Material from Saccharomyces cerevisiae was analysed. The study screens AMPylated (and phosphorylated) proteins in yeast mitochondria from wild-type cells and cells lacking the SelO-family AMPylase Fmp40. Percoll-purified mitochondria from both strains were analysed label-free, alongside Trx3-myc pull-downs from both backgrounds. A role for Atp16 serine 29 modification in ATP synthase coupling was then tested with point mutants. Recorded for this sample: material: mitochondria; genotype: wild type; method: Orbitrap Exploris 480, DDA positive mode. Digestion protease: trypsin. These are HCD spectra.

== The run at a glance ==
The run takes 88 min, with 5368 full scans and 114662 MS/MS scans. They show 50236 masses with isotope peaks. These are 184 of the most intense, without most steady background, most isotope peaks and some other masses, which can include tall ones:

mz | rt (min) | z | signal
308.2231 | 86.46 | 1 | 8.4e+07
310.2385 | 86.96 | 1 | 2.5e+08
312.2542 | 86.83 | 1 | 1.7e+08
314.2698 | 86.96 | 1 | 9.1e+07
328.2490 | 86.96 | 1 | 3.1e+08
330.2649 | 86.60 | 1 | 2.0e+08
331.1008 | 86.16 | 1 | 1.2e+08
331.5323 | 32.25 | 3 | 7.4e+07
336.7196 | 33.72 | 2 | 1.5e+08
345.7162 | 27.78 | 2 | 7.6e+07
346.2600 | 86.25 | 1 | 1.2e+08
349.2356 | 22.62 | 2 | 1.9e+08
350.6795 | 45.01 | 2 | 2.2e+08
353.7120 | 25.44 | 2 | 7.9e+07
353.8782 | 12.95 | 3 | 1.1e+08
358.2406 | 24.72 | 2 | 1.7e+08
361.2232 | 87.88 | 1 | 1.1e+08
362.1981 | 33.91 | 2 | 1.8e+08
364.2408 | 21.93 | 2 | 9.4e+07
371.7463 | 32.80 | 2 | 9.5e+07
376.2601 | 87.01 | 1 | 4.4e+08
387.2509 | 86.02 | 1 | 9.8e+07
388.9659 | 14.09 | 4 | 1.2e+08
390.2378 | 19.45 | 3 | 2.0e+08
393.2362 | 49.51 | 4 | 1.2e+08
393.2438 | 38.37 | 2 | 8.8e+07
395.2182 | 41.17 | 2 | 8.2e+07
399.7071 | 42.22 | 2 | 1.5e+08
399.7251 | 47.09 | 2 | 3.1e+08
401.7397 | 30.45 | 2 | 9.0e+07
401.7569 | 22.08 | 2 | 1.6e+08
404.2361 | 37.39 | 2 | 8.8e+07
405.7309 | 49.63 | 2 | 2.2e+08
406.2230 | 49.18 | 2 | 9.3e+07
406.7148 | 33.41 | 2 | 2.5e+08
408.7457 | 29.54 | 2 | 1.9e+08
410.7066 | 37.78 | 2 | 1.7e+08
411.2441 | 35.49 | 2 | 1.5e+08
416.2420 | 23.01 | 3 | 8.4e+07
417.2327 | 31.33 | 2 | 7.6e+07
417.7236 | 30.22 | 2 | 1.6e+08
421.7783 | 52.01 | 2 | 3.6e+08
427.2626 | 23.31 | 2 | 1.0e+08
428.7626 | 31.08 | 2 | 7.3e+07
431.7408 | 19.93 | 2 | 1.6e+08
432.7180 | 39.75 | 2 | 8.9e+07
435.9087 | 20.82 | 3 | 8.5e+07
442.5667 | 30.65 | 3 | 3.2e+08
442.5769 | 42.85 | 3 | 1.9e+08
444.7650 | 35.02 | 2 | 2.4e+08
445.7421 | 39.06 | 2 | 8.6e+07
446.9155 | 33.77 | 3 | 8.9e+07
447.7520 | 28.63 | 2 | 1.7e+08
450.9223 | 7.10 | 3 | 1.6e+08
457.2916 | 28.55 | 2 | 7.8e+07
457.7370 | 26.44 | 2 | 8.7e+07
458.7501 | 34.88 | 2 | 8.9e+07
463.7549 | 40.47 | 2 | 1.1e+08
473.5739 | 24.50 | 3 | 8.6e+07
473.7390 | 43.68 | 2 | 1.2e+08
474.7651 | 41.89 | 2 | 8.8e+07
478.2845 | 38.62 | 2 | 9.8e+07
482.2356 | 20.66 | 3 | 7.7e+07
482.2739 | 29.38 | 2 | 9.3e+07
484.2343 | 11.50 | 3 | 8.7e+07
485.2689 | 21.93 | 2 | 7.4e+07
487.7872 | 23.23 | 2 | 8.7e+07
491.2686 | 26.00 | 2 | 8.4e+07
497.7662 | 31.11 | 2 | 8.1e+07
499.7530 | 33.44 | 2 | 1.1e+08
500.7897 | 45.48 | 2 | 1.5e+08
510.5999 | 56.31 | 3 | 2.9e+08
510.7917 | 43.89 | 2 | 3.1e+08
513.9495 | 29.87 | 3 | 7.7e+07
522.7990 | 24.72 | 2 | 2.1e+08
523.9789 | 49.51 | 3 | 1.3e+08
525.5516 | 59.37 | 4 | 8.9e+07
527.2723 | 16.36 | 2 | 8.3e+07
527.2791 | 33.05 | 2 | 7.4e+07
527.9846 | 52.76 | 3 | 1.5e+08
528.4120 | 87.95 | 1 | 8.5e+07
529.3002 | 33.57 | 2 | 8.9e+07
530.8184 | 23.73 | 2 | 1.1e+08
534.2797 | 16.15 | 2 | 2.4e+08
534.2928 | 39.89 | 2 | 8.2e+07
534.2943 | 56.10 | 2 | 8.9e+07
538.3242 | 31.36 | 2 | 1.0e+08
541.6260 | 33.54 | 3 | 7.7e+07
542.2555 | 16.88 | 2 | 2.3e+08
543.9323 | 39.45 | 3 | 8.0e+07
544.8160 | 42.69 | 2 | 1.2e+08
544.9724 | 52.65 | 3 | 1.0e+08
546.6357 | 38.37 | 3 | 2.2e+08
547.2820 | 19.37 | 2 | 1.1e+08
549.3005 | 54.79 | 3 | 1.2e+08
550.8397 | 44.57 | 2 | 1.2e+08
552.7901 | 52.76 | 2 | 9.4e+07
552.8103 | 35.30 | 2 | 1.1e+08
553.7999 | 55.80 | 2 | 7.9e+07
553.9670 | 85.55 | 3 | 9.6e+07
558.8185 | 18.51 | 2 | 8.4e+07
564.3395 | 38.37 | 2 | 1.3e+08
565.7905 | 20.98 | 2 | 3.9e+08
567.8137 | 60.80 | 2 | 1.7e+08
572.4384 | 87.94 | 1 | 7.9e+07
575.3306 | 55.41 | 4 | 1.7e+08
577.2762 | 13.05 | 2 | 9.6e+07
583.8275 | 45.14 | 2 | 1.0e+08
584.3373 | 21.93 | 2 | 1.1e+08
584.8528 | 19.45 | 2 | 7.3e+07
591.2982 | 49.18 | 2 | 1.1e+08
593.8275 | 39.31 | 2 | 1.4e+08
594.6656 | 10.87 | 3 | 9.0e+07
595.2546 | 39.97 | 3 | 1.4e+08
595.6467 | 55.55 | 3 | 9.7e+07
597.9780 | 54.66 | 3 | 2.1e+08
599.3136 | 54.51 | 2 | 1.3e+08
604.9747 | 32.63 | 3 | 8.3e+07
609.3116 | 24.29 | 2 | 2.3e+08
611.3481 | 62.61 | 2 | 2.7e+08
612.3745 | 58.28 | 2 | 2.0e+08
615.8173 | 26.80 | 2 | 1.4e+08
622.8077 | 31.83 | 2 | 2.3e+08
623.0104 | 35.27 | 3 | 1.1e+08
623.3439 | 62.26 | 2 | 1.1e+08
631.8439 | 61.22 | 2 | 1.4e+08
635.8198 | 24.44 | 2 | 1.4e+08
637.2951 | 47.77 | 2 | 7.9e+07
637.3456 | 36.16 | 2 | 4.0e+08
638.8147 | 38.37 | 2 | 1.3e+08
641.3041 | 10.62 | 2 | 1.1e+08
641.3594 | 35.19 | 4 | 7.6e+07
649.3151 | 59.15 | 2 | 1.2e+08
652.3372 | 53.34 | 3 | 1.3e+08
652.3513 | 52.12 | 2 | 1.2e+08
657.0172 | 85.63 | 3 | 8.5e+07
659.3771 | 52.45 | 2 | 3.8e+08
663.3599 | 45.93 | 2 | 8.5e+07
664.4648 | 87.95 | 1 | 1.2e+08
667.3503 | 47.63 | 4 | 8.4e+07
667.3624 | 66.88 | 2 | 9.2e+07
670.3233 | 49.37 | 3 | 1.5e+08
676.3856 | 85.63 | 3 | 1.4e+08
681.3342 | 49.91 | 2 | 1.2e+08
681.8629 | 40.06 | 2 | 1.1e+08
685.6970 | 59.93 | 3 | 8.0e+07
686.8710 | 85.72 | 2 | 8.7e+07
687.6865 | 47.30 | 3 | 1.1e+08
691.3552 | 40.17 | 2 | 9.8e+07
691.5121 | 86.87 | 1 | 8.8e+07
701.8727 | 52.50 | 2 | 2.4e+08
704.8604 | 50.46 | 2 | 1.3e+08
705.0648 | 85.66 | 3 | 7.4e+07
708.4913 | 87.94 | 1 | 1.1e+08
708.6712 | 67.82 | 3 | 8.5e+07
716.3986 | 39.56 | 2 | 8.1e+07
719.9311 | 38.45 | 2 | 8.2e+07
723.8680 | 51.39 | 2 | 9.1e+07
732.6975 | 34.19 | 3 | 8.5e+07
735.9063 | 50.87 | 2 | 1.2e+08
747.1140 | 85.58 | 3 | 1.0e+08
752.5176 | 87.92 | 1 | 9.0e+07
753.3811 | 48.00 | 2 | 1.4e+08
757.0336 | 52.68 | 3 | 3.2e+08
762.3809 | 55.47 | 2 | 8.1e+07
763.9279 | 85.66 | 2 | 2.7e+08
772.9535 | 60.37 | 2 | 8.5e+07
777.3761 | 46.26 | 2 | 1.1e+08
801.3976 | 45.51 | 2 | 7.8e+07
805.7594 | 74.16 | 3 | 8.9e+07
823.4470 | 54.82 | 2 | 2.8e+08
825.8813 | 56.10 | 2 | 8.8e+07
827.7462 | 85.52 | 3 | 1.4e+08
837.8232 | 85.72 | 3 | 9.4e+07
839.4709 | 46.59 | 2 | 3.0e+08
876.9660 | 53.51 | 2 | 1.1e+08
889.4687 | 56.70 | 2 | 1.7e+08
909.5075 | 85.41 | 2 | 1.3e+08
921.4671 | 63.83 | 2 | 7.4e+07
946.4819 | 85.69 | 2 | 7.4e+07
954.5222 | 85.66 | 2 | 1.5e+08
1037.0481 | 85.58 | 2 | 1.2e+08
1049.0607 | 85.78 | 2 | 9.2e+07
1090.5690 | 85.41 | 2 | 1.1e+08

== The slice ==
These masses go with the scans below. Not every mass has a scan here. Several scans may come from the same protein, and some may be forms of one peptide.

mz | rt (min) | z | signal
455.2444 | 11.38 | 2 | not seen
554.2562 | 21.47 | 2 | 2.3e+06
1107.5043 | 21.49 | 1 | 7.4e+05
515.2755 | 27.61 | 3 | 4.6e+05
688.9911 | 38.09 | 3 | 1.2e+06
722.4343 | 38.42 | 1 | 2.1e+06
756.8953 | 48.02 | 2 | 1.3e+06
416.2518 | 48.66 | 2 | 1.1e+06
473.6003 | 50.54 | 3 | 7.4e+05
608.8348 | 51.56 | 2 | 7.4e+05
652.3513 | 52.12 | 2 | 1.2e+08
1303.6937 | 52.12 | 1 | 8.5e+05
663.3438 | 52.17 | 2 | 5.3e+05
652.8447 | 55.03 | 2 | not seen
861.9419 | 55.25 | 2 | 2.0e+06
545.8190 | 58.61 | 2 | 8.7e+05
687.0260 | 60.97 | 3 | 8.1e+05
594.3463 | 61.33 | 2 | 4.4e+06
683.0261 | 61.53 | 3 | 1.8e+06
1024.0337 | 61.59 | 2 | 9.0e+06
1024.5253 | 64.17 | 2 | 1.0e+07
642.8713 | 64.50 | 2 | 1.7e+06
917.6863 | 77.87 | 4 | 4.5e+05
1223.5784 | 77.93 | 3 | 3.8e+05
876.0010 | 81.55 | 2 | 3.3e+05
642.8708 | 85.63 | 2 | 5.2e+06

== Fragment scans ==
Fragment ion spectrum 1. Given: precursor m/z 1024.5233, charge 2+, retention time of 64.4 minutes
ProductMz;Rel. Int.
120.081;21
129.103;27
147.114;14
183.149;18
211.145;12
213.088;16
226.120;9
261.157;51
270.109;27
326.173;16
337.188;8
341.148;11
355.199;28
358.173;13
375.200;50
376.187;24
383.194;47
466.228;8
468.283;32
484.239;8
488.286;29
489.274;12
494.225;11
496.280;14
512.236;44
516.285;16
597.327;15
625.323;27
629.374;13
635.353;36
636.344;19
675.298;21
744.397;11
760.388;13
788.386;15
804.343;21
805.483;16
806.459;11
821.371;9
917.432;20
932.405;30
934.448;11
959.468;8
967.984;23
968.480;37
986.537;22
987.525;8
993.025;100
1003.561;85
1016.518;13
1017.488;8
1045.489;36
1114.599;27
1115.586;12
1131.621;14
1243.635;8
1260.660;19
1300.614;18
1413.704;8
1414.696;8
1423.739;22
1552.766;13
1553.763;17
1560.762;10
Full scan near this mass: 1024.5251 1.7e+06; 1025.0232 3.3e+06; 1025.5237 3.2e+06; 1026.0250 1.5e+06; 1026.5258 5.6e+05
Ranking:
1) LPN[Deamidated]GLEYEQPTGLFINNK: 99%
From: Potassium-activated aldehyde dehydrogenase, mitochondrial (ALD4, P46367)
Peak labels: 147.114: y1, 261.157: y2, 375.200: y3, 488.286: y4, 635.353: y5, 1003.561: y9, 1131.621: y10, 1260.660: y11, 1423.739: y12, 1552.766: y13, 967.984: y17²⁺, 211.145: b2, 326.173: b3, 383.194: b4, 496.280: b5, 625.323: b6, 788.386: b7, 917.432: b8, 1045.489: b9, 1300.614: b12, 1413.704: b13, 1560.762: b14, 129.103: y1-H2O, 358.173: y3-NH3, 986.537: y9-NH3, 1114.599: y10-NH3, 1243.635: y11-NH3, 959.468: y17-NH3²⁺, 183.149: a2, 355.199: a4, 468.283: a5, 597.327: a6, 760.388: a7, 1017.488: a9, 213.088: PN[Deamidated] internal, 226.120: QP internal, 270.109: PN[Deamidated]G internal, 512.236: PN[Deamidated]GLE internal, 516.285: PTGLF internal, 629.374: PTGLFI internal, 675.298: PN[Deamidated]GLEY internal, 120.081: Imm-F, 968.480: y17²⁺ isotope, 1414.696: b13 isotope, 1553.763: y13 isotope

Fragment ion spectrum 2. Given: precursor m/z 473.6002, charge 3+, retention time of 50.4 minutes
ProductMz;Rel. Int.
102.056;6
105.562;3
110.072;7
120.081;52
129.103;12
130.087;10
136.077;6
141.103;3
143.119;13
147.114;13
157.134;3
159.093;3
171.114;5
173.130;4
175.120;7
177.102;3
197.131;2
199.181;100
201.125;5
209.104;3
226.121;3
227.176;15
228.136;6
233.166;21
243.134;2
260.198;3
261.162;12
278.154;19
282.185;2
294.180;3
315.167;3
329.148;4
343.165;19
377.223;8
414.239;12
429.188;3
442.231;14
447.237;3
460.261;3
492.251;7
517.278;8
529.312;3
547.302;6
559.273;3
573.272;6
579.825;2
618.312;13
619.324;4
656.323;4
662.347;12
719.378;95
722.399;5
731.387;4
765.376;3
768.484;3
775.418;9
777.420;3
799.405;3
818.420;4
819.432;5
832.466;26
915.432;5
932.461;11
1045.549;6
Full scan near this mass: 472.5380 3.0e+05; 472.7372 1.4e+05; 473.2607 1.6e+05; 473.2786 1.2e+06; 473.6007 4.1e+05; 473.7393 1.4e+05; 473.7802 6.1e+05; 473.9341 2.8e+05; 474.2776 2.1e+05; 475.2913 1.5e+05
Ranking:
1) IFLINSLGNHYK: 99%
From: Genetic interactor of prohibitin 5, mitochondrial (GEP5, Q12393)
Peak labels: 147.114: y1, 447.237: y3, 731.387: y6, 818.420: y7, 932.461: y8, 1045.549: y9, 579.825: y10²⁺, 261.162: b2, 129.103: y1-H2O, 130.087: y1-NH3, 915.432: y8-NH3, 233.166: a2, 315.167: INS internal, 110.072: Imm-H, 120.081: Imm-F, 136.077: Imm-Y
Likely also present: LLGGLDVMK (2+), giving 227.176: b2, 278.154: y2, 377.223: y3, 492.251: y4, 719.378: y7, 832.466: y8

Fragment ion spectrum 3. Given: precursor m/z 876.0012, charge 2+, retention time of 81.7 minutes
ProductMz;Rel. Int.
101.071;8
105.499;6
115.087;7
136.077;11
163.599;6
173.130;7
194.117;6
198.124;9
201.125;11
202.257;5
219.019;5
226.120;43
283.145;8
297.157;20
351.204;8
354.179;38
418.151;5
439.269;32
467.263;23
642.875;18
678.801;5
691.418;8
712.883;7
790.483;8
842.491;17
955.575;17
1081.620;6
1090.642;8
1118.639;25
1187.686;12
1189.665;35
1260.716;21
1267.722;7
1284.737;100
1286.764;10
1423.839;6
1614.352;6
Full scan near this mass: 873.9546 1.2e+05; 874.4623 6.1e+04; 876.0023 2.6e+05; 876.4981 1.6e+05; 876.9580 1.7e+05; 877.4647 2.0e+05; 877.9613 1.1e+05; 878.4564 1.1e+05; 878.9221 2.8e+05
Ranking:
1) PQAGIPPGVINIVSGFGK: 90%
From: Potassium-activated aldehyde dehydrogenase, mitochondrial (ALD4, P46367)
Peak labels: 351.204: y3, 1090.642: y11, 1187.686: y12, 1284.737: y13, 642.875: y13²⁺, 226.120: b2, 297.157: b3, 354.179: b4, 467.263: b5, 1267.722: y13-NH3, 198.124: a2, 439.269: a5, 101.071: Imm-Q

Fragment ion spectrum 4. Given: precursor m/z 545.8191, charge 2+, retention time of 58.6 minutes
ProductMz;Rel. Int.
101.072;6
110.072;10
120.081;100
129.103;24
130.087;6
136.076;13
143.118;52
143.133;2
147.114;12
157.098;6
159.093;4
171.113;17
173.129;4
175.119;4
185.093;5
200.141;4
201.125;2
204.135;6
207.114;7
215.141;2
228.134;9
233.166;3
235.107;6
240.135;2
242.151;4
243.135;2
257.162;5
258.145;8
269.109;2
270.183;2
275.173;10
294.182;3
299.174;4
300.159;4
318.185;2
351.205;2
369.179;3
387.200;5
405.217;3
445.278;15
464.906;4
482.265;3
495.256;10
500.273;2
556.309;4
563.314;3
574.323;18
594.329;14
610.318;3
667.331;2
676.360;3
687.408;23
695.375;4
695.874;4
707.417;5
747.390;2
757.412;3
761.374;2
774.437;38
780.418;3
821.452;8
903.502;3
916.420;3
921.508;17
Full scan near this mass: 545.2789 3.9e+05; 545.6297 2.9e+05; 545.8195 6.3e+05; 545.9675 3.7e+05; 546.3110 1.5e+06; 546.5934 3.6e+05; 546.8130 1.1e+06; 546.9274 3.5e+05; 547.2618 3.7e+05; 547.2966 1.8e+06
Ranking:
1) GVINIVSGFGK: 99%
From: Potassium-activated aldehyde dehydrogenase, mitochondrial (ALD4, P46367)
Peak labels: 147.114: y1, 204.135: y2, 351.205: y3, 495.256: y5, 594.329: y6, 707.417: y7, 821.452: y8, 157.098: b2, 270.183: b3, 130.087: y1-NH3, 129.103: a2, 120.081: Imm-F

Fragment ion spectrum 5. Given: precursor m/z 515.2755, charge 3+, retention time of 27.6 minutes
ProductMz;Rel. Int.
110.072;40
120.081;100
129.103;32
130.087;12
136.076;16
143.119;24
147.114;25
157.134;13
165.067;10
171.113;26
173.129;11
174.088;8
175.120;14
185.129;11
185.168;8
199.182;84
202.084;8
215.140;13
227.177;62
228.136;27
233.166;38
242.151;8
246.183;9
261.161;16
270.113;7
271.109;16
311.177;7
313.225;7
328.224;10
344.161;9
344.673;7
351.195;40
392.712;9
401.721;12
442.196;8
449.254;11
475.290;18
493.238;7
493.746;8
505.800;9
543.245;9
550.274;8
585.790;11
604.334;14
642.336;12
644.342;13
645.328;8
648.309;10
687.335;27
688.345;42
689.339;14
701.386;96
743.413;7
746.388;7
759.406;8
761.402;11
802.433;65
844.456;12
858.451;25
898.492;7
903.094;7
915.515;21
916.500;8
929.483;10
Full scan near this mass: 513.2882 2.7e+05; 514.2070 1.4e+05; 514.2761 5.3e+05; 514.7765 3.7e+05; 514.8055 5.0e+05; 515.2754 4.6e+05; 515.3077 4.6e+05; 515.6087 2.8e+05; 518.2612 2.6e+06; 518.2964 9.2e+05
Ranking:
1) FLIANSHLSYNHK: 99%
From: Genetic interactor of prohibitin 5, mitochondrial (GEP5, Q12393)
Peak labels: 147.114: y1, 648.309: y5, 761.402: y6, 493.238: y8²⁺, 550.274: y9²⁺, 585.790: y10²⁺, 642.336: y11²⁺, 261.161: b2, 129.103: y1-H2O, 130.087: y1-NH3, 233.166: a2, 110.072: Imm-H, 120.081: Imm-F, 136.076: Imm-Y

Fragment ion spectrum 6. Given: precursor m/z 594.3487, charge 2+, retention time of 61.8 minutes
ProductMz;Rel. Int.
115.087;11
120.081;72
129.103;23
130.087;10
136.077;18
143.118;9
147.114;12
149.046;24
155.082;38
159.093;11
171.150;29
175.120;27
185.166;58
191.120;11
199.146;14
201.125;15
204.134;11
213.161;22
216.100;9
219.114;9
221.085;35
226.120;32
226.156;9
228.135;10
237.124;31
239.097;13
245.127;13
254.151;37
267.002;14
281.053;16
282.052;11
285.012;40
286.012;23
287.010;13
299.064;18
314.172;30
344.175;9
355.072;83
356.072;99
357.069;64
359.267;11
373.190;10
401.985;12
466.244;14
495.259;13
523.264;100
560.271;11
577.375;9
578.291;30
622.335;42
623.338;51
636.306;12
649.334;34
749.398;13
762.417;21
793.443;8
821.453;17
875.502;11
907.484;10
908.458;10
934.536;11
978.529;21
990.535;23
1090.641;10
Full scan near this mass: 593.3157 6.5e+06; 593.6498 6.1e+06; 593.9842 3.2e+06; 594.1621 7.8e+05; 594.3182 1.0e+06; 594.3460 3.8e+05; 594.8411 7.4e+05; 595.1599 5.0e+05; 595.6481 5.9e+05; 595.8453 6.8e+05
Compared with scan 4, this peptide measures about 97.06 Da heavier. Recurring here: scan 4's y1, y2, y5 and y8. Shifted by that mass: scan 4's b2 to 254.151 (b3 here).
Ranking:
1) PGVINIVSGFGK: 85%
2) other: 15%
From: Potassium-activated aldehyde dehydrogenase, mitochondrial (ALD4, P46367)
Peak labels: 147.114: y1, 204.134: y2, 495.259: y5, 821.453: y8, 934.536: y9, 1090.641: y11, 155.082: b2, 254.151: b3, 129.103: y1-H2O, 130.087: y1-NH3, 226.156: a3, 120.081: Imm-F

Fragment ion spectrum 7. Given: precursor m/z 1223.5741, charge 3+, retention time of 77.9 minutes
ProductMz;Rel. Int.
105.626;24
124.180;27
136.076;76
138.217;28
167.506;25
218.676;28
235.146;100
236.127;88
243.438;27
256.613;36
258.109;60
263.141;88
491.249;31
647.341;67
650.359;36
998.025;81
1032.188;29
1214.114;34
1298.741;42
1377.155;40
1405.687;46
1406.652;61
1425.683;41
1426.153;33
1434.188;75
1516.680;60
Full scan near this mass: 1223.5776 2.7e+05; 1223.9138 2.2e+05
Ranking:
1) YVLDFYGGPDDENGMPTFHVDVRPALDSLDNAK with an M+1 precursor: 60%
2) other: 40%
From: Holocytochrome-c synthase (CYC3, P06182), if the peptide is right
Peak labels: 647.341: y6, 998.025: y18²⁺, 1377.155: y25²⁺, 1434.188: y27²⁺, 263.141: b2, 491.249: b4, 235.146: a2, 136.076: Imm-Y

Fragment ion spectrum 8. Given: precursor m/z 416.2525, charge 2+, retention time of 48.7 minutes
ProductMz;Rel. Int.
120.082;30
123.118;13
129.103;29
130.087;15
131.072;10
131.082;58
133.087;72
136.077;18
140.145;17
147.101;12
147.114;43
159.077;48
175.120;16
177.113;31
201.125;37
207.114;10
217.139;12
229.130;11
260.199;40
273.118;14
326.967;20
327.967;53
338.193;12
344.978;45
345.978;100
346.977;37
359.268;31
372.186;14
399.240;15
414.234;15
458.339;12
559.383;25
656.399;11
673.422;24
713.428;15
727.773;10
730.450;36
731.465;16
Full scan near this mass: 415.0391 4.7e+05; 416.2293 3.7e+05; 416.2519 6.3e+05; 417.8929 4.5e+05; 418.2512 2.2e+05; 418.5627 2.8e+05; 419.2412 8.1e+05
Ranking:
1) TGNTVVLK: 99%
From: Potassium-activated aldehyde dehydrogenase, mitochondrial (ALD4, P46367) (or a close relative)
Peak labels: 147.114: y1, 260.199: y2, 359.268: y3, 458.339: y4, 559.383: y5, 673.422: y6, 730.450: y7, 159.077: b2, 273.118: b3, 129.103: y1-H2O, 130.087: y1-NH3, 656.399: y6-NH3, 713.428: y7-NH3, 131.082: a2, 414.234: NTVV internal

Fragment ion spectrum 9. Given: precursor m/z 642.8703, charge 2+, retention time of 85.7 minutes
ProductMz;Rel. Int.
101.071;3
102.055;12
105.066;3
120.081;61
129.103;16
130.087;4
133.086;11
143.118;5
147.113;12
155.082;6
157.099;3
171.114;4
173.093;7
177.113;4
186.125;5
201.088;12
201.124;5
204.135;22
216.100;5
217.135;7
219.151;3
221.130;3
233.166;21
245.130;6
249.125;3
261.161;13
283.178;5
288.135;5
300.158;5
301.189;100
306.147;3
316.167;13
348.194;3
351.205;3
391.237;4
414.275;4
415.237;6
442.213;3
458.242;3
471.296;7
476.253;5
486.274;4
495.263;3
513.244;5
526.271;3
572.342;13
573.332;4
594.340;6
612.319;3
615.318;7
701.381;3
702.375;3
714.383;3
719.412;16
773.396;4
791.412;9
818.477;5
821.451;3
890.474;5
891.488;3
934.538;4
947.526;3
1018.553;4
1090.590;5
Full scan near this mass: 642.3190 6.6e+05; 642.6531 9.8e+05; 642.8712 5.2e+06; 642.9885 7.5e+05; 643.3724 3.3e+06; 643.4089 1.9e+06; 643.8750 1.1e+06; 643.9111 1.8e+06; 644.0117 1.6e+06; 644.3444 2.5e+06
Relative to scan 6, this peptide measures about 97.04 Da heavier. Recurring here: scan 6's y1, y2, y5 and y8.
Ranking:
1) PPGVINIVSGFGK: 80%
2) other: 20%
From: Potassium-activated aldehyde dehydrogenase, mitochondrial (ALD4, P46367), if the peptide is right
Peak labels: 147.113: y1, 204.135: y2, 495.263: y5, 821.451: y8, 594.340: y12²⁺, 351.205: b4, 934.538: b10, 129.103: y1-H2O, 130.087: y1-NH3, 186.125: y2-H2O, 120.081: Imm-F

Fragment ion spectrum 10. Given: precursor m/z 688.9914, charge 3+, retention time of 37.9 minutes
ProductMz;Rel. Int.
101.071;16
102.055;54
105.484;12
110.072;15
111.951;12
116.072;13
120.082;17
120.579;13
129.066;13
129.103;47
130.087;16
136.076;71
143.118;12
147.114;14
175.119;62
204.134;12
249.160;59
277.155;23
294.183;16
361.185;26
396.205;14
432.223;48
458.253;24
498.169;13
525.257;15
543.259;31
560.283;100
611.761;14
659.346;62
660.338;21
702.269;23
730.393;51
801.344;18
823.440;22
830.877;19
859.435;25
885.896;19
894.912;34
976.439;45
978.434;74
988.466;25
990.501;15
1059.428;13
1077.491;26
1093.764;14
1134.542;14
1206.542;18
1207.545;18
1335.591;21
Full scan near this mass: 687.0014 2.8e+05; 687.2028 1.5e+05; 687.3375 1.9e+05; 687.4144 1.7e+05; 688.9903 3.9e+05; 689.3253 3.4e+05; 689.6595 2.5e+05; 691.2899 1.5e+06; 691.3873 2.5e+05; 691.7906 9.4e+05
Ranking:
1) IYEGREDDVEEAVQAADR: 99%
From: Potassium-activated aldehyde dehydrogenase, mitochondrial (ALD4, P46367)
Peak labels: 175.119: y1, 361.185: y3, 432.223: y4, 560.283: y5, 659.346: y6, 730.393: y7, 859.435: y8, 988.466: y9, 894.912: y16²⁺, 976.439: y17²⁺, 277.155: b2, 978.434: b8, 1077.491: b9, 1206.542: b10, 1335.591: b11, 543.259: y5-NH3, 885.896: y16-H2O²⁺, 249.160: a2, 101.071: Imm-Q, 102.055: Imm-E, 136.076: Imm-Y, 1207.545: b10 isotope

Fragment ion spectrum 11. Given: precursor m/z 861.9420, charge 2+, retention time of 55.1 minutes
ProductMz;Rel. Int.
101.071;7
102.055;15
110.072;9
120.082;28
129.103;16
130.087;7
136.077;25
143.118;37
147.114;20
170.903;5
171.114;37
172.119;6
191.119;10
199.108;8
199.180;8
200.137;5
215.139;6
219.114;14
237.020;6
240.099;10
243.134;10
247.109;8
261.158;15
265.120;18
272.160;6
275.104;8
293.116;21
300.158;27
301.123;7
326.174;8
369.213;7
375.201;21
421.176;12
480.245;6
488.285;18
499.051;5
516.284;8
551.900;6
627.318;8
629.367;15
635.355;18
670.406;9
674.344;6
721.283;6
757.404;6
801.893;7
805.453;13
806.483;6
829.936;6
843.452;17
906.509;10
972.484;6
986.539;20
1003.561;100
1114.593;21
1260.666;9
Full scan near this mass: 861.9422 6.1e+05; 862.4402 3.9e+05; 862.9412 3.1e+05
Relative to scan 1, the neutral mass is about 325.16 Da lighter. Shared peaks include scan 1's y1, y2, y3, y4, y5, y9 and y11. Shifted by that mass: that scan's b5 to 171.114 (b2 here), b6 to 300.158 (b3 here).
Ranking:
1) GLEYEQPTGLFINNK: 99%
From: Potassium-activated aldehyde dehydrogenase, mitochondrial (ALD4, P46367)
Peak labels: 147.114: y1, 261.158: y2, 375.201: y3, 488.285: y4, 635.355: y5, 906.509: y8, 1003.561: y9, 1260.666: y11, 171.114: b2, 300.158: b3, 129.103: y1-H2O, 130.087: y1-NH3, 986.539: y9-NH3, 1114.593: y10-NH3, 143.118: a2, 272.160: a3, 199.108: PT internal, 215.139: LE-CO internal, 243.134: LE internal, 265.120: EY-CO internal, 275.104: EY-H2O internal, 293.116: EY internal, 369.213: PTGL internal, 421.176: YEQ internal, 516.284: PTGLF internal, 629.367: PTGLFI internal, 101.071: Imm-Q, 102.055: Imm-E, 120.082: Imm-F, 136.077: Imm-Y

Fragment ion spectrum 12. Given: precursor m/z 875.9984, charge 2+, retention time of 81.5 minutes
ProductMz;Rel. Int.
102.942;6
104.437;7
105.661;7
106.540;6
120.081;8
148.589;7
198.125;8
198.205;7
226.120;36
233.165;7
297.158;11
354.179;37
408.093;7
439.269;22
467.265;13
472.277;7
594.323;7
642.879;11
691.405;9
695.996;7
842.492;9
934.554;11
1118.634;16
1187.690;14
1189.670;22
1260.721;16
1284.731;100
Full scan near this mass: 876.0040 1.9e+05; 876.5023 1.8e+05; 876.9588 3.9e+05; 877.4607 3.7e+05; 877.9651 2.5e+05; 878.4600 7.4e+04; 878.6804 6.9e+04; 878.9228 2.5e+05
Same precursor as scan 3 and at about the same time. Recurring here: scan 3's b2, b3, b4, b5, y12, y13 and y13²⁺.
Ranking:
1) PQAGIPPGVINIVSGFGK: 90%
From: Potassium-activated aldehyde dehydrogenase, mitochondrial (ALD4, P46367)
Peak labels: 594.323: y6, 934.554: y9, 1187.690: y12, 1284.731: y13, 642.879: y13²⁺, 226.120: b2, 297.158: b3, 354.179: b4, 467.265: b5, 198.125: a2, 439.269: a5, 120.081: Imm-F

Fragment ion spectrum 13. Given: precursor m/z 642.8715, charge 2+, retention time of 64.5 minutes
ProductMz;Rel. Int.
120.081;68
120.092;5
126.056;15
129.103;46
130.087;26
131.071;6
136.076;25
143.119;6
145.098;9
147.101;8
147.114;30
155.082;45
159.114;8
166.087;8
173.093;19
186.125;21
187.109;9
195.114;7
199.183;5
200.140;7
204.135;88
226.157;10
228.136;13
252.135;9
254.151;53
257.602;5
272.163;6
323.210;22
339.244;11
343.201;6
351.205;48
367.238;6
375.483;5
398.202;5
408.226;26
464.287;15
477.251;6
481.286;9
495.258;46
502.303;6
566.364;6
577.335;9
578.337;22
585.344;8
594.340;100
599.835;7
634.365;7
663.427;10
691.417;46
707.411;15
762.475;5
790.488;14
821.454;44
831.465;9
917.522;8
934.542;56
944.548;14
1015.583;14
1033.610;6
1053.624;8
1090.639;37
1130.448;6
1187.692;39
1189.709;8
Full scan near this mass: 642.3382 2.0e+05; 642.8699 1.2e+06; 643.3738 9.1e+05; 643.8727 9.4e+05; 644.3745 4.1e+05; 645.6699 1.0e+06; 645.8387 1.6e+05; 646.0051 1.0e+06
Against scan 6, the neutral mass is about 97.05 Da heavier. The peaks in common include scan 6's y1, y2, y5, y8 and y11. Moved by the same mass: that scan's b2 to 252.135 (b3 here), b3 to 351.205 (b4 here).
Ranking:
1) PPGVINIVSGFGK: 99%
From: Potassium-activated aldehyde dehydrogenase, mitochondrial (ALD4, P46367)
Peak labels: 147.114: y1, 204.135: y2, 408.226: y4, 495.258: y5, 707.411: y7, 821.454: y8, 1033.610: y10, 1090.639: y11, 1187.692: y12, 594.340: y12²⁺, 195.114: b2, 252.135: b3, 351.205: b4, 464.287: b5, 578.337: b6, 691.417: b7, 790.488: b8, 934.542: b10, 129.103: y1-H2O, 130.087: y1-NH3, 186.125: y2-H2O, 187.109: y2-NH3, 477.251: y5-H2O, 585.344: y12-H2O²⁺, 917.522: b10-NH3, 323.210: a4, 663.427: a7, 634.365: precursor-NH3²⁺, 155.082: PG internal, 200.140: IN-CO internal, 228.136: IN internal, 254.151: PGV internal, 367.238: PGVI internal, 120.081: Imm-F

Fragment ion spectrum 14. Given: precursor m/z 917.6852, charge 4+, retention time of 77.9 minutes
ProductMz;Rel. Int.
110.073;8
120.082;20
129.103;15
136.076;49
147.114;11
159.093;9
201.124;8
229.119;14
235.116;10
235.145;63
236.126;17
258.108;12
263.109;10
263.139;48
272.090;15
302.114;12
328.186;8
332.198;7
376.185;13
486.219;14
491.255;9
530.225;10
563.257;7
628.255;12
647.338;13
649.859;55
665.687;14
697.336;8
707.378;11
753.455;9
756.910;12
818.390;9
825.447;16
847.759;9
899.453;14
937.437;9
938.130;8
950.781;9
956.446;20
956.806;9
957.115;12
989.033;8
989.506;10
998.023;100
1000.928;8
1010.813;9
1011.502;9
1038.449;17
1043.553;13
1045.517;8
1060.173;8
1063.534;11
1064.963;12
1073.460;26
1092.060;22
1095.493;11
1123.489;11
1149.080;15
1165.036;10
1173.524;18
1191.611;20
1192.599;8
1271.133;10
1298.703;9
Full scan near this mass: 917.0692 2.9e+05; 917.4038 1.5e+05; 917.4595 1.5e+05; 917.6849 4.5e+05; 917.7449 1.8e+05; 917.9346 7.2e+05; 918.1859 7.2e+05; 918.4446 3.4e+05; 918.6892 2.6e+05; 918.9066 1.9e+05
Ranking:
1) YVLDFYGGPDDENGMPTFHVDVRPALDSLDNAK: 99%
From: Holocytochrome-c synthase (CYC3, P06182)
Peak labels: 147.114: y1, 332.198: y3, 647.338: y6, 1043.553: y10, 1298.703: y12, 649.859: y12²⁺, 707.378: y13²⁺, 756.910: y14²⁺, 825.447: y15²⁺, 998.023: y18²⁺, 665.687: y18³⁺, 1063.534: y19²⁺, 1092.060: y20²⁺, 1149.080: y21²⁺, 1271.133: y23²⁺, 847.759: y23³⁺, 937.437: y26³⁺, 956.446: y27³⁺, 1010.813: y28³⁺, 263.139: b2, 491.255: b4, 129.103: y1-H2O, 201.124: y2-NH3, 989.033: y18-H2O²⁺, 989.506: y18-NH3²⁺, 235.145: a2, 229.119: LD internal, 697.336: PTFHVD internal, 110.073: Imm-H, 120.082: Imm-F, 136.076: Imm-Y

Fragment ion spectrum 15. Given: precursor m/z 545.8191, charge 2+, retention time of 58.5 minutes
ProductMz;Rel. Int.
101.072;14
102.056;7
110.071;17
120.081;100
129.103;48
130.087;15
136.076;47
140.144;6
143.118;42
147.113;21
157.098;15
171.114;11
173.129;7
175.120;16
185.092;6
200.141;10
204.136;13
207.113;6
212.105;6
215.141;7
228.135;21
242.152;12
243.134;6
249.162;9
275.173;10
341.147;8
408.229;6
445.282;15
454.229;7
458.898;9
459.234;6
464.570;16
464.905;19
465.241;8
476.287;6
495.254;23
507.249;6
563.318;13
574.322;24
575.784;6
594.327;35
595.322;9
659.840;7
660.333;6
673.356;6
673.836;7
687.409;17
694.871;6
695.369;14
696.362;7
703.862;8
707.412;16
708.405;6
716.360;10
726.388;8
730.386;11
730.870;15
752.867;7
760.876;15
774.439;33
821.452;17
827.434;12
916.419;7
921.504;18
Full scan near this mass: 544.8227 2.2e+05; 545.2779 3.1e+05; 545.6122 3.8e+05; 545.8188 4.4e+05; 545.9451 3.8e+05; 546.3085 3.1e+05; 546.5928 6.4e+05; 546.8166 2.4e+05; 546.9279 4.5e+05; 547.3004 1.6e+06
Same precursor as scan 4 and at about the same time. The peaks in common include scan 4's b2, y1, y2, y5, y6, y7 and y8.
Ranking:
1) GVINIVSGFGK: 99%
From: Potassium-activated aldehyde dehydrogenase, mitochondrial (ALD4, P46367)
Peak labels: 147.113: y1, 204.136: y2, 408.229: y4, 495.254: y5, 594.327: y6, 707.412: y7, 821.452: y8, 157.098: b2, 130.087: y1-NH3, 129.103: a2, 120.081: Imm-F

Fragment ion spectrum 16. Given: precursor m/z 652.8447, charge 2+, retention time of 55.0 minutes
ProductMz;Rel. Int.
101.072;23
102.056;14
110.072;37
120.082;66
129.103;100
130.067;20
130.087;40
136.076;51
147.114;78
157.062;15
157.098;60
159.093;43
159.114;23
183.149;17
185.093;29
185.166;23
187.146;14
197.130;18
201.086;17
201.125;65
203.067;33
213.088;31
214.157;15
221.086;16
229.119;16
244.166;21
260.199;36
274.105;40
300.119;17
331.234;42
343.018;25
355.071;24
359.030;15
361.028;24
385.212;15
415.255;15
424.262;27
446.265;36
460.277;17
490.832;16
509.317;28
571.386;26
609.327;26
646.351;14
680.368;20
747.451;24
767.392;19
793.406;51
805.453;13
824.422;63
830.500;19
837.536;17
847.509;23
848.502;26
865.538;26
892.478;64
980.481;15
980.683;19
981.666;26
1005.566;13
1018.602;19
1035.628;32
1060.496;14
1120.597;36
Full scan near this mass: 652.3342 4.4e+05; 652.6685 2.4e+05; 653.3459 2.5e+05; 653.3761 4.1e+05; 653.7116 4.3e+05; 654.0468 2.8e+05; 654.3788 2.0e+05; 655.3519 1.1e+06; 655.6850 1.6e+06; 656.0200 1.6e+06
Ranking:
1) SPN[Deamidated]IVFADAELK: 99%
From: Potassium-activated aldehyde dehydrogenase, mitochondrial (ALD4, P46367)
Peak labels: 147.114: y1, 260.199: y2, 460.277: y4, 646.351: y6, 793.406: y7, 892.478: y8, 1005.566: y9, 1120.597: y10, 609.327: y11²⁺, 185.093: b2, 300.119: b3, 129.103: y1-H2O, 130.087: y1-NH3, 157.098: a2, 102.056: Imm-E, 120.082: Imm-F

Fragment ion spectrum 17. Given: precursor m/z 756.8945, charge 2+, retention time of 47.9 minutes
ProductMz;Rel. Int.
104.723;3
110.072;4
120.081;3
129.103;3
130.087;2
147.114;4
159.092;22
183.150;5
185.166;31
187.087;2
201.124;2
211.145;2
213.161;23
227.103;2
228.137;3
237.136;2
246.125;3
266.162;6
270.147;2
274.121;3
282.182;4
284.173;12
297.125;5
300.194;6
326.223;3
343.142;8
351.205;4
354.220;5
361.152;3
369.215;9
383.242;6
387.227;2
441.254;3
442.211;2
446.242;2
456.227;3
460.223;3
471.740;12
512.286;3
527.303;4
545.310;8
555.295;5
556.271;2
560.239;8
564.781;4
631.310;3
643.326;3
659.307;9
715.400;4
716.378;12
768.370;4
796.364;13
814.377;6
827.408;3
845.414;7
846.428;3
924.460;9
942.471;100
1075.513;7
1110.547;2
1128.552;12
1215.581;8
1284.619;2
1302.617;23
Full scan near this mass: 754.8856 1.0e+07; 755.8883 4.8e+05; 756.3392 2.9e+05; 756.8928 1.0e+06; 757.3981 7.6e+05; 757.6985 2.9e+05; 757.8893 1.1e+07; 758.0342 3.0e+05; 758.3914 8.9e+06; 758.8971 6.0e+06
Ranking:
1) INPLNN[Deamidated]MPELAASK: 30%
2) INPLN[Deamidated]NMPELAASK: 15%
3) other: 55%
Same sequence; the site is what is uncertain.
From: Holocytochrome-c synthase (CYC3, P06182), if the peptide is right
Peak labels, assuming the first: 147.114: y1, 715.400: y7, 846.428: y8, 1075.513: y10, 643.326: y12²⁺, 228.137: b2, 129.103: y1-H2O, 130.087: y1-NH3

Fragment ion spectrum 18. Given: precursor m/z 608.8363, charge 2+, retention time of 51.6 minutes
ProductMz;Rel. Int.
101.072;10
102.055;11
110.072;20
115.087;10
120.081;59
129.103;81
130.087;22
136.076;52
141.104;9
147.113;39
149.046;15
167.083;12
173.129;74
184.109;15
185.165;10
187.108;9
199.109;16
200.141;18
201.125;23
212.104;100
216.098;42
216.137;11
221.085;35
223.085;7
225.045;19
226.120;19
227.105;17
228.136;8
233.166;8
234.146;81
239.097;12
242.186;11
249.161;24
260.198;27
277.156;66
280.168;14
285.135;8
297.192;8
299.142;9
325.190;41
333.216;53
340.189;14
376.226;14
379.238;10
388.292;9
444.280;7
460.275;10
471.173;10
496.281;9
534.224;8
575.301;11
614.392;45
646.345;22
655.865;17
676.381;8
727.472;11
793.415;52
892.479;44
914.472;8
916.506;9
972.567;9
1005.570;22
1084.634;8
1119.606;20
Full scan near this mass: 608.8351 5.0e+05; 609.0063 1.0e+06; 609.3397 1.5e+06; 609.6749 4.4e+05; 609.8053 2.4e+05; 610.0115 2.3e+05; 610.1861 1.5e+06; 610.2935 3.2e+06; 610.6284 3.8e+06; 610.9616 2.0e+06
Relative to scan 16, the neutral mass is about 88.02 Da lighter. The peaks in common include that scan's y1, y2, y4, y6, y7, y8 and y9. Moved by the same mass: scan 16's b3 to 212.104 (b2 here).
Ranking:
1) PNIVFADAELK: 99%
From: Potassium-activated aldehyde dehydrogenase, mitochondrial (ALD4, P46367)
Peak labels: 147.113: y1, 260.198: y2, 460.275: y4, 575.301: y5, 646.345: y6, 793.415: y7, 892.479: y8, 1005.570: y9, 1119.606: y10, 212.104: b2, 325.190: b3, 129.103: y1-H2O, 130.087: y1-NH3, 242.186: y2-H2O, 184.109: a2, 297.192: a3, 102.055: Imm-E, 120.081: Imm-F

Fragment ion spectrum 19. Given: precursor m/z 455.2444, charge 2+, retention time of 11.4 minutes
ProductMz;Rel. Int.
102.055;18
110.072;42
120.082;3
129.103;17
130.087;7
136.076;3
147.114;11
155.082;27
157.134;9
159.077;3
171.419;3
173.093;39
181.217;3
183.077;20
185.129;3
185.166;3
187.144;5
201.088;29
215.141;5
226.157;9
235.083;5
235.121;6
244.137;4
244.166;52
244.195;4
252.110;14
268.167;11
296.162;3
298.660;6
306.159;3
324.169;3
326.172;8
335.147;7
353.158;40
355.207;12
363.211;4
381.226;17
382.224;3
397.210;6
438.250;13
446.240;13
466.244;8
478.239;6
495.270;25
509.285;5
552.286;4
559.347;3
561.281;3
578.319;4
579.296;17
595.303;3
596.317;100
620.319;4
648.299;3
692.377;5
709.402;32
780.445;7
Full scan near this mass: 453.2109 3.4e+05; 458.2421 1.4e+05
Ranking:
1) EAITNHPK: 99%
From: Potassium-activated aldehyde dehydrogenase, mitochondrial (ALD4, P46367)
Peak labels: 147.114: y1, 244.166: y2, 381.226: y3, 495.270: y4, 596.317: y5, 298.660: y5²⁺, 709.402: y6, 355.207: y6²⁺, 780.445: y7, 201.088: b2, 129.103: y1-H2O, 130.087: y1-NH3, 226.157: y2-H2O, 478.239: y4-NH3, 579.296: y5-NH3, 692.377: y6-NH3, 183.077: b2-H2O, 296.162: b3-H2O, 397.210: b4-H2O, 102.055: a1, 173.093: a2, 446.240: precursor-H2O²⁺, 157.134: AI-CO internal, 185.129: AI internal, 187.144: IT-CO internal, 215.141: IT internal, 235.121: HP internal, 252.110: NH internal, 335.147: TNH-H2O internal, 353.158: TNH internal, 466.244: ITNH internal, 110.072: Imm-H

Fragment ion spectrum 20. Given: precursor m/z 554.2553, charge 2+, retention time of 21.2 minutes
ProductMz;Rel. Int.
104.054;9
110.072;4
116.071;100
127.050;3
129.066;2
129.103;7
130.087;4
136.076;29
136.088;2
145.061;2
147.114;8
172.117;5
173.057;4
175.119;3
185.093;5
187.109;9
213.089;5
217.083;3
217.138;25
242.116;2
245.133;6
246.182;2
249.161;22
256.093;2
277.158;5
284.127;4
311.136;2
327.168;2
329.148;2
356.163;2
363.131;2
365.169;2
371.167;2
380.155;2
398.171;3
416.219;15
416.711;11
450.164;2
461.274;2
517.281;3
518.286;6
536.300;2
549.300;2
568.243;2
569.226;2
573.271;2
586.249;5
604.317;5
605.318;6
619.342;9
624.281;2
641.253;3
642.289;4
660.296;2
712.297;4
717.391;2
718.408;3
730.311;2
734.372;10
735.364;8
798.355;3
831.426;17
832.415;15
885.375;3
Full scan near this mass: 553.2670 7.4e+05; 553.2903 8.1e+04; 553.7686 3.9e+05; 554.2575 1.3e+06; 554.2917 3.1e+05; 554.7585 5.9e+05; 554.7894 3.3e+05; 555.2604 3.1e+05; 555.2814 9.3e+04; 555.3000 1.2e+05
Ranking:
1) MISGPSSSSSAP: 90%
From: Holocytochrome-c synthase (CYC3, P06182)
Peak labels: 116.071: y1, 187.109: y2, 245.133: b2, 573.271: b6, 642.289: b7-H2O, 217.138: a2, 242.116: SGP internal, 329.148: SGPS internal, 104.054: Imm-M

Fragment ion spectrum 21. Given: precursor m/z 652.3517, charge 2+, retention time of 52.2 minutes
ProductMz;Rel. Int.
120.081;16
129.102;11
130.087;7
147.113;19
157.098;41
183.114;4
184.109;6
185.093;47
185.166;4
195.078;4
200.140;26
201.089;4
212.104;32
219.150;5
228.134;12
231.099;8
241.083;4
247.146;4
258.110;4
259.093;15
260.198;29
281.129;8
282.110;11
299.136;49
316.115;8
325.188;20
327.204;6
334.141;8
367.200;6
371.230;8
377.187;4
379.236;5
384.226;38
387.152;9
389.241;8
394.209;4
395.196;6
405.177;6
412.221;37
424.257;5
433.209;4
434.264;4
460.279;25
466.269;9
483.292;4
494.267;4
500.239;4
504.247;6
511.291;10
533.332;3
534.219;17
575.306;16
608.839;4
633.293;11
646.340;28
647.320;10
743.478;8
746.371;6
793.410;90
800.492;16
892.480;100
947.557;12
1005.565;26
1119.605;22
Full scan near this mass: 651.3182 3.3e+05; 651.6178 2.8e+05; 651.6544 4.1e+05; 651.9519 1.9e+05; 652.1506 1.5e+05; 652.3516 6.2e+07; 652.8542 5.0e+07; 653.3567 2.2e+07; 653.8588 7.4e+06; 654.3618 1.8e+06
Compared with scan 16, the neutral mass is about 0.99 Da lighter. The peaks in common include scan 16's b2, y1, y2, y4, y6, y7, y8 and y9. Shifted by that mass, divided by the ion's charge: scan 16's b3 to 299.136, y10 to 1119.605, y11²⁺ to 608.839.
Ranking:
1) SPNIVFADAELK: 99%
From: Potassium-activated aldehyde dehydrogenase, mitochondrial (ALD4, P46367)
Peak labels: 147.113: y1, 260.198: y2, 389.241: y3, 460.279: y4, 575.306: y5, 646.340: y6, 793.410: y7, 892.480: y8, 1005.565: y9, 1119.605: y10, 608.839: y11²⁺, 185.093: b2, 299.136: b3, 412.221: b4, 511.291: b5, 129.102: y1-H2O, 130.087: y1-NH3, 371.230: y3-H2O, 281.129: b3-H2O, 282.110: b3-NH3, 394.209: b4-H2O, 395.196: b4-NH3, 494.267: b5-NH3, 157.098: a2, 384.226: a4, 483.292: a5, 184.109: PN-CO internal, 200.140: NI-CO internal, 201.089: AE internal, 212.104: PN internal, 219.150: VF-CO internal, 228.134: NI internal, 247.146: VF internal, 258.110: ADA internal, 316.115: DAE internal, 325.188: PNI internal, 327.204: NIV internal, 334.141: FAD internal, 387.152: ADAE internal, 405.177: FADA internal, 424.257: PNIV internal, 433.209: VFAD internal, 120.081: Imm-F

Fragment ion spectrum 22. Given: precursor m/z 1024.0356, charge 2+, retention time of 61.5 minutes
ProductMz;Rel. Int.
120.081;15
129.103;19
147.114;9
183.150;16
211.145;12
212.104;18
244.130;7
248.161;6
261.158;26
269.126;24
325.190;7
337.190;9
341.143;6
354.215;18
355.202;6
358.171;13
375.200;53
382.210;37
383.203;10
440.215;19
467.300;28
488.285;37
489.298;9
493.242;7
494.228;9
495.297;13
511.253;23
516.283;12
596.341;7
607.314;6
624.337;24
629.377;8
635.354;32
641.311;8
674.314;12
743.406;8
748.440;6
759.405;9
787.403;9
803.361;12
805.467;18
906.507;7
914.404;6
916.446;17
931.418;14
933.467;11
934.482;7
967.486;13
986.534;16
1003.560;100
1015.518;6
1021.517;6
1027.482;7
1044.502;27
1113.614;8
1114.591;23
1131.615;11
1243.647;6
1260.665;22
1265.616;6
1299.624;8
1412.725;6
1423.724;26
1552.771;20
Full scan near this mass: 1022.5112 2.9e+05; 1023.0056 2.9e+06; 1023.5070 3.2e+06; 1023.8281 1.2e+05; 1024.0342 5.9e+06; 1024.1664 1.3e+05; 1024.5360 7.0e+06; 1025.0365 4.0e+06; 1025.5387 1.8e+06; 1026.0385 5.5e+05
Against scan 1, this peptide measures about 0.98 Da lighter. Shared peaks include that scan's y3, y4, y5, y9, y10, y11, y12 and y13. Shifted by that mass: that scan's b3 to 325.190, b4 to 382.210, b5 to 495.297, b6 to 624.337, b7 to 787.403.
Ranking:
1) LPNGLEYEQPTGLFINNK: 99%
From: Potassium-activated aldehyde dehydrogenase, mitochondrial (ALD4, P46367)
Peak labels: 147.114: y1, 261.158: y2, 375.200: y3, 488.285: y4, 635.354: y5, 748.440: y6, 805.467: y7, 906.507: y8, 1003.560: y9, 1131.615: y10, 1260.665: y11, 1423.724: y12, 1552.771: y13, 967.486: y17²⁺, 211.145: b2, 325.190: b3, 382.210: b4, 495.297: b5, 624.337: b6, 787.403: b7, 916.446: b8, 1044.502: b9, 1299.624: b12, 1412.725: b13, 129.103: y1-H2O, 244.130: y2-NH3, 358.171: y3-NH3, 986.534: y9-NH3, 1113.614: y10-H2O, 1114.591: y10-NH3, 1243.647: y11-NH3, 607.314: b6-NH3, 1027.482: b9-NH3, 183.150: a2, 354.215: a4, 467.300: a5, 596.341: a6, 759.405: a7, 1015.518: precursor-NH3²⁺, 212.104: PN internal, 269.126: PNG internal, 511.253: PNGLE internal, 516.283: PTGLF internal, 674.314: PNGLEY internal, 120.081: Imm-F

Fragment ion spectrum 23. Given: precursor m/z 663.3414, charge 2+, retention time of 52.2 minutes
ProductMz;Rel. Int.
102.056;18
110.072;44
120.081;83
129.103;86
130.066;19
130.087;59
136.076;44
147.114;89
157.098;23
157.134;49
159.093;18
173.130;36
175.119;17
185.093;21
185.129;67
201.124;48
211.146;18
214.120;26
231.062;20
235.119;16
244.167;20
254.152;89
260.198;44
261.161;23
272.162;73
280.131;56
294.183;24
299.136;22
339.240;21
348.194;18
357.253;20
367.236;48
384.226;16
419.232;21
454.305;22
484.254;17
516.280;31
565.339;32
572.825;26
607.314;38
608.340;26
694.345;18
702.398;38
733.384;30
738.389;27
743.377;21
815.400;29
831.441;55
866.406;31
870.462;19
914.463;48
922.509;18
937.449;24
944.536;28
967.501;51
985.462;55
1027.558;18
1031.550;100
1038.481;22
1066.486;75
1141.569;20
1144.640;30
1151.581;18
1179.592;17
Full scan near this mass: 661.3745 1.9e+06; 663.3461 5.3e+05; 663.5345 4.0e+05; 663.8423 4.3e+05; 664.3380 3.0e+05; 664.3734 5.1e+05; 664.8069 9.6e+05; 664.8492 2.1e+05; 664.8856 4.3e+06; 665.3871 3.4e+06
Compared with scan 21, this peptide measures about 21.98 Da heavier. The peaks in common include that scan's b2, b3, y1 and y2. Shifted by that mass: scan 21's y7 to 815.400, y8 to 914.463.
Ranking:
1) SPNIVFADAELK with a sodium ion in place of a proton (+21.982 Da) (unlocalised): 90%
From: Potassium-activated aldehyde dehydrogenase, mitochondrial (ALD4, P46367)
Peak labels: 147.114: y1, 260.198: y2, 815.400: y7, 914.463: y8, 185.093: b2, 299.136: b3, 866.406: b8, 937.449: b9, 1066.486: b10, 129.103: y1-H2O, 130.087: y1-NH3, 157.098: a2, 102.056: Imm-E, 120.081: Imm-F

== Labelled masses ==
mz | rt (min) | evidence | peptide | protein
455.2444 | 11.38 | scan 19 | EAITNHPK | ALD4
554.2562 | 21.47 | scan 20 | MISGPSSSSSAP | CYC3
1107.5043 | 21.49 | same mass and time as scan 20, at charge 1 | MISGPSSSSSAP | CYC3
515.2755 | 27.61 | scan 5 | FLIANSHLSYNHK | GEP5
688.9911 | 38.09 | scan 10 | IYEGREDDVEEAVQAADR | ALD4
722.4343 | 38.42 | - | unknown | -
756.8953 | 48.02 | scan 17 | INPLNN[Deamidated]MPELAASK (only a guess) | CYC3, if the peptide is right
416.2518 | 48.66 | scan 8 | TGNTVVLK | ALD4 (or a close relative)
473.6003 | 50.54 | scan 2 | IFLINSLGNHYK | GEP5
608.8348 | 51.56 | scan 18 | PNIVFADAELK | ALD4
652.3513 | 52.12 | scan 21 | SPNIVFADAELK | ALD4
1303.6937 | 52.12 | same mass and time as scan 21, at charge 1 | SPNIVFADAELK | ALD4
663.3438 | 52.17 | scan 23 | SPNIVFADAELK with a sodium ion in place of a proton (+21.982 Da); the site is not settled | ALD4
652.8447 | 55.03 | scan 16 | SPN[Deamidated]IVFADAELK | ALD4
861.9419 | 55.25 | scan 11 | GLEYEQPTGLFINNK | ALD4
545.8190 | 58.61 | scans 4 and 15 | GVINIVSGFGK | ALD4
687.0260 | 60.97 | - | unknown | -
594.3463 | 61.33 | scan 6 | PGVINIVSGFGK | ALD4
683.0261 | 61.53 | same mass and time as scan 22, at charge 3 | LPNGLEYEQPTGLFINNK | ALD4
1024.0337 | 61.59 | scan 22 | LPNGLEYEQPTGLFINNK | ALD4
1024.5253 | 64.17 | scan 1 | LPN[Deamidated]GLEYEQPTGLFINNK | ALD4
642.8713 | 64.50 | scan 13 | PPGVINIVSGFGK | ALD4
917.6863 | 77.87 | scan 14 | YVLDFYGGPDDENGMPTFHVDVRPALDSLDNAK | CYC3
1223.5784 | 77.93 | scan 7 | YVLDFYGGPDDENGMPTFHVDVRPALDSLDNAK with an M+1 precursor (uncertain) | CYC3, if the peptide is right
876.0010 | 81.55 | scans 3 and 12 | PQAGIPPGVINIVSGFGK | ALD4
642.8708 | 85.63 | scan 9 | PPGVINIVSGFGK (uncertain) | ALD4, if the peptide is right

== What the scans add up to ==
- Scans 1, 3, 4, 6, 8, 10, 11, 12, 13, 15, 16, 18, 19, 21, 22 and 23: 11 peptides of Potassium-activated aldehyde dehydrogenase, mitochondrial (ALD4, P46367). These scans cover residues 35-52, 76-93, 208-215, 232-249, 253-260 and 295-306 of its 519 residues. 1 of the peptides could also come from a close relative. Scan 9 may belong here too.
- Scans 2 and 5: 2 peptides of Genetic interactor of prohibitin 5, mitochondrial (GEP5, Q12393). These scans cover residues 168-192 of its 293 residues.
- Scans 14 and 20: 2 peptides of Holocytochrome-c synthase (CYC3, P06182). These scans cover residues 216-248 and 258-269 of its 269 residues. Scans 7 and 17 may belong here too.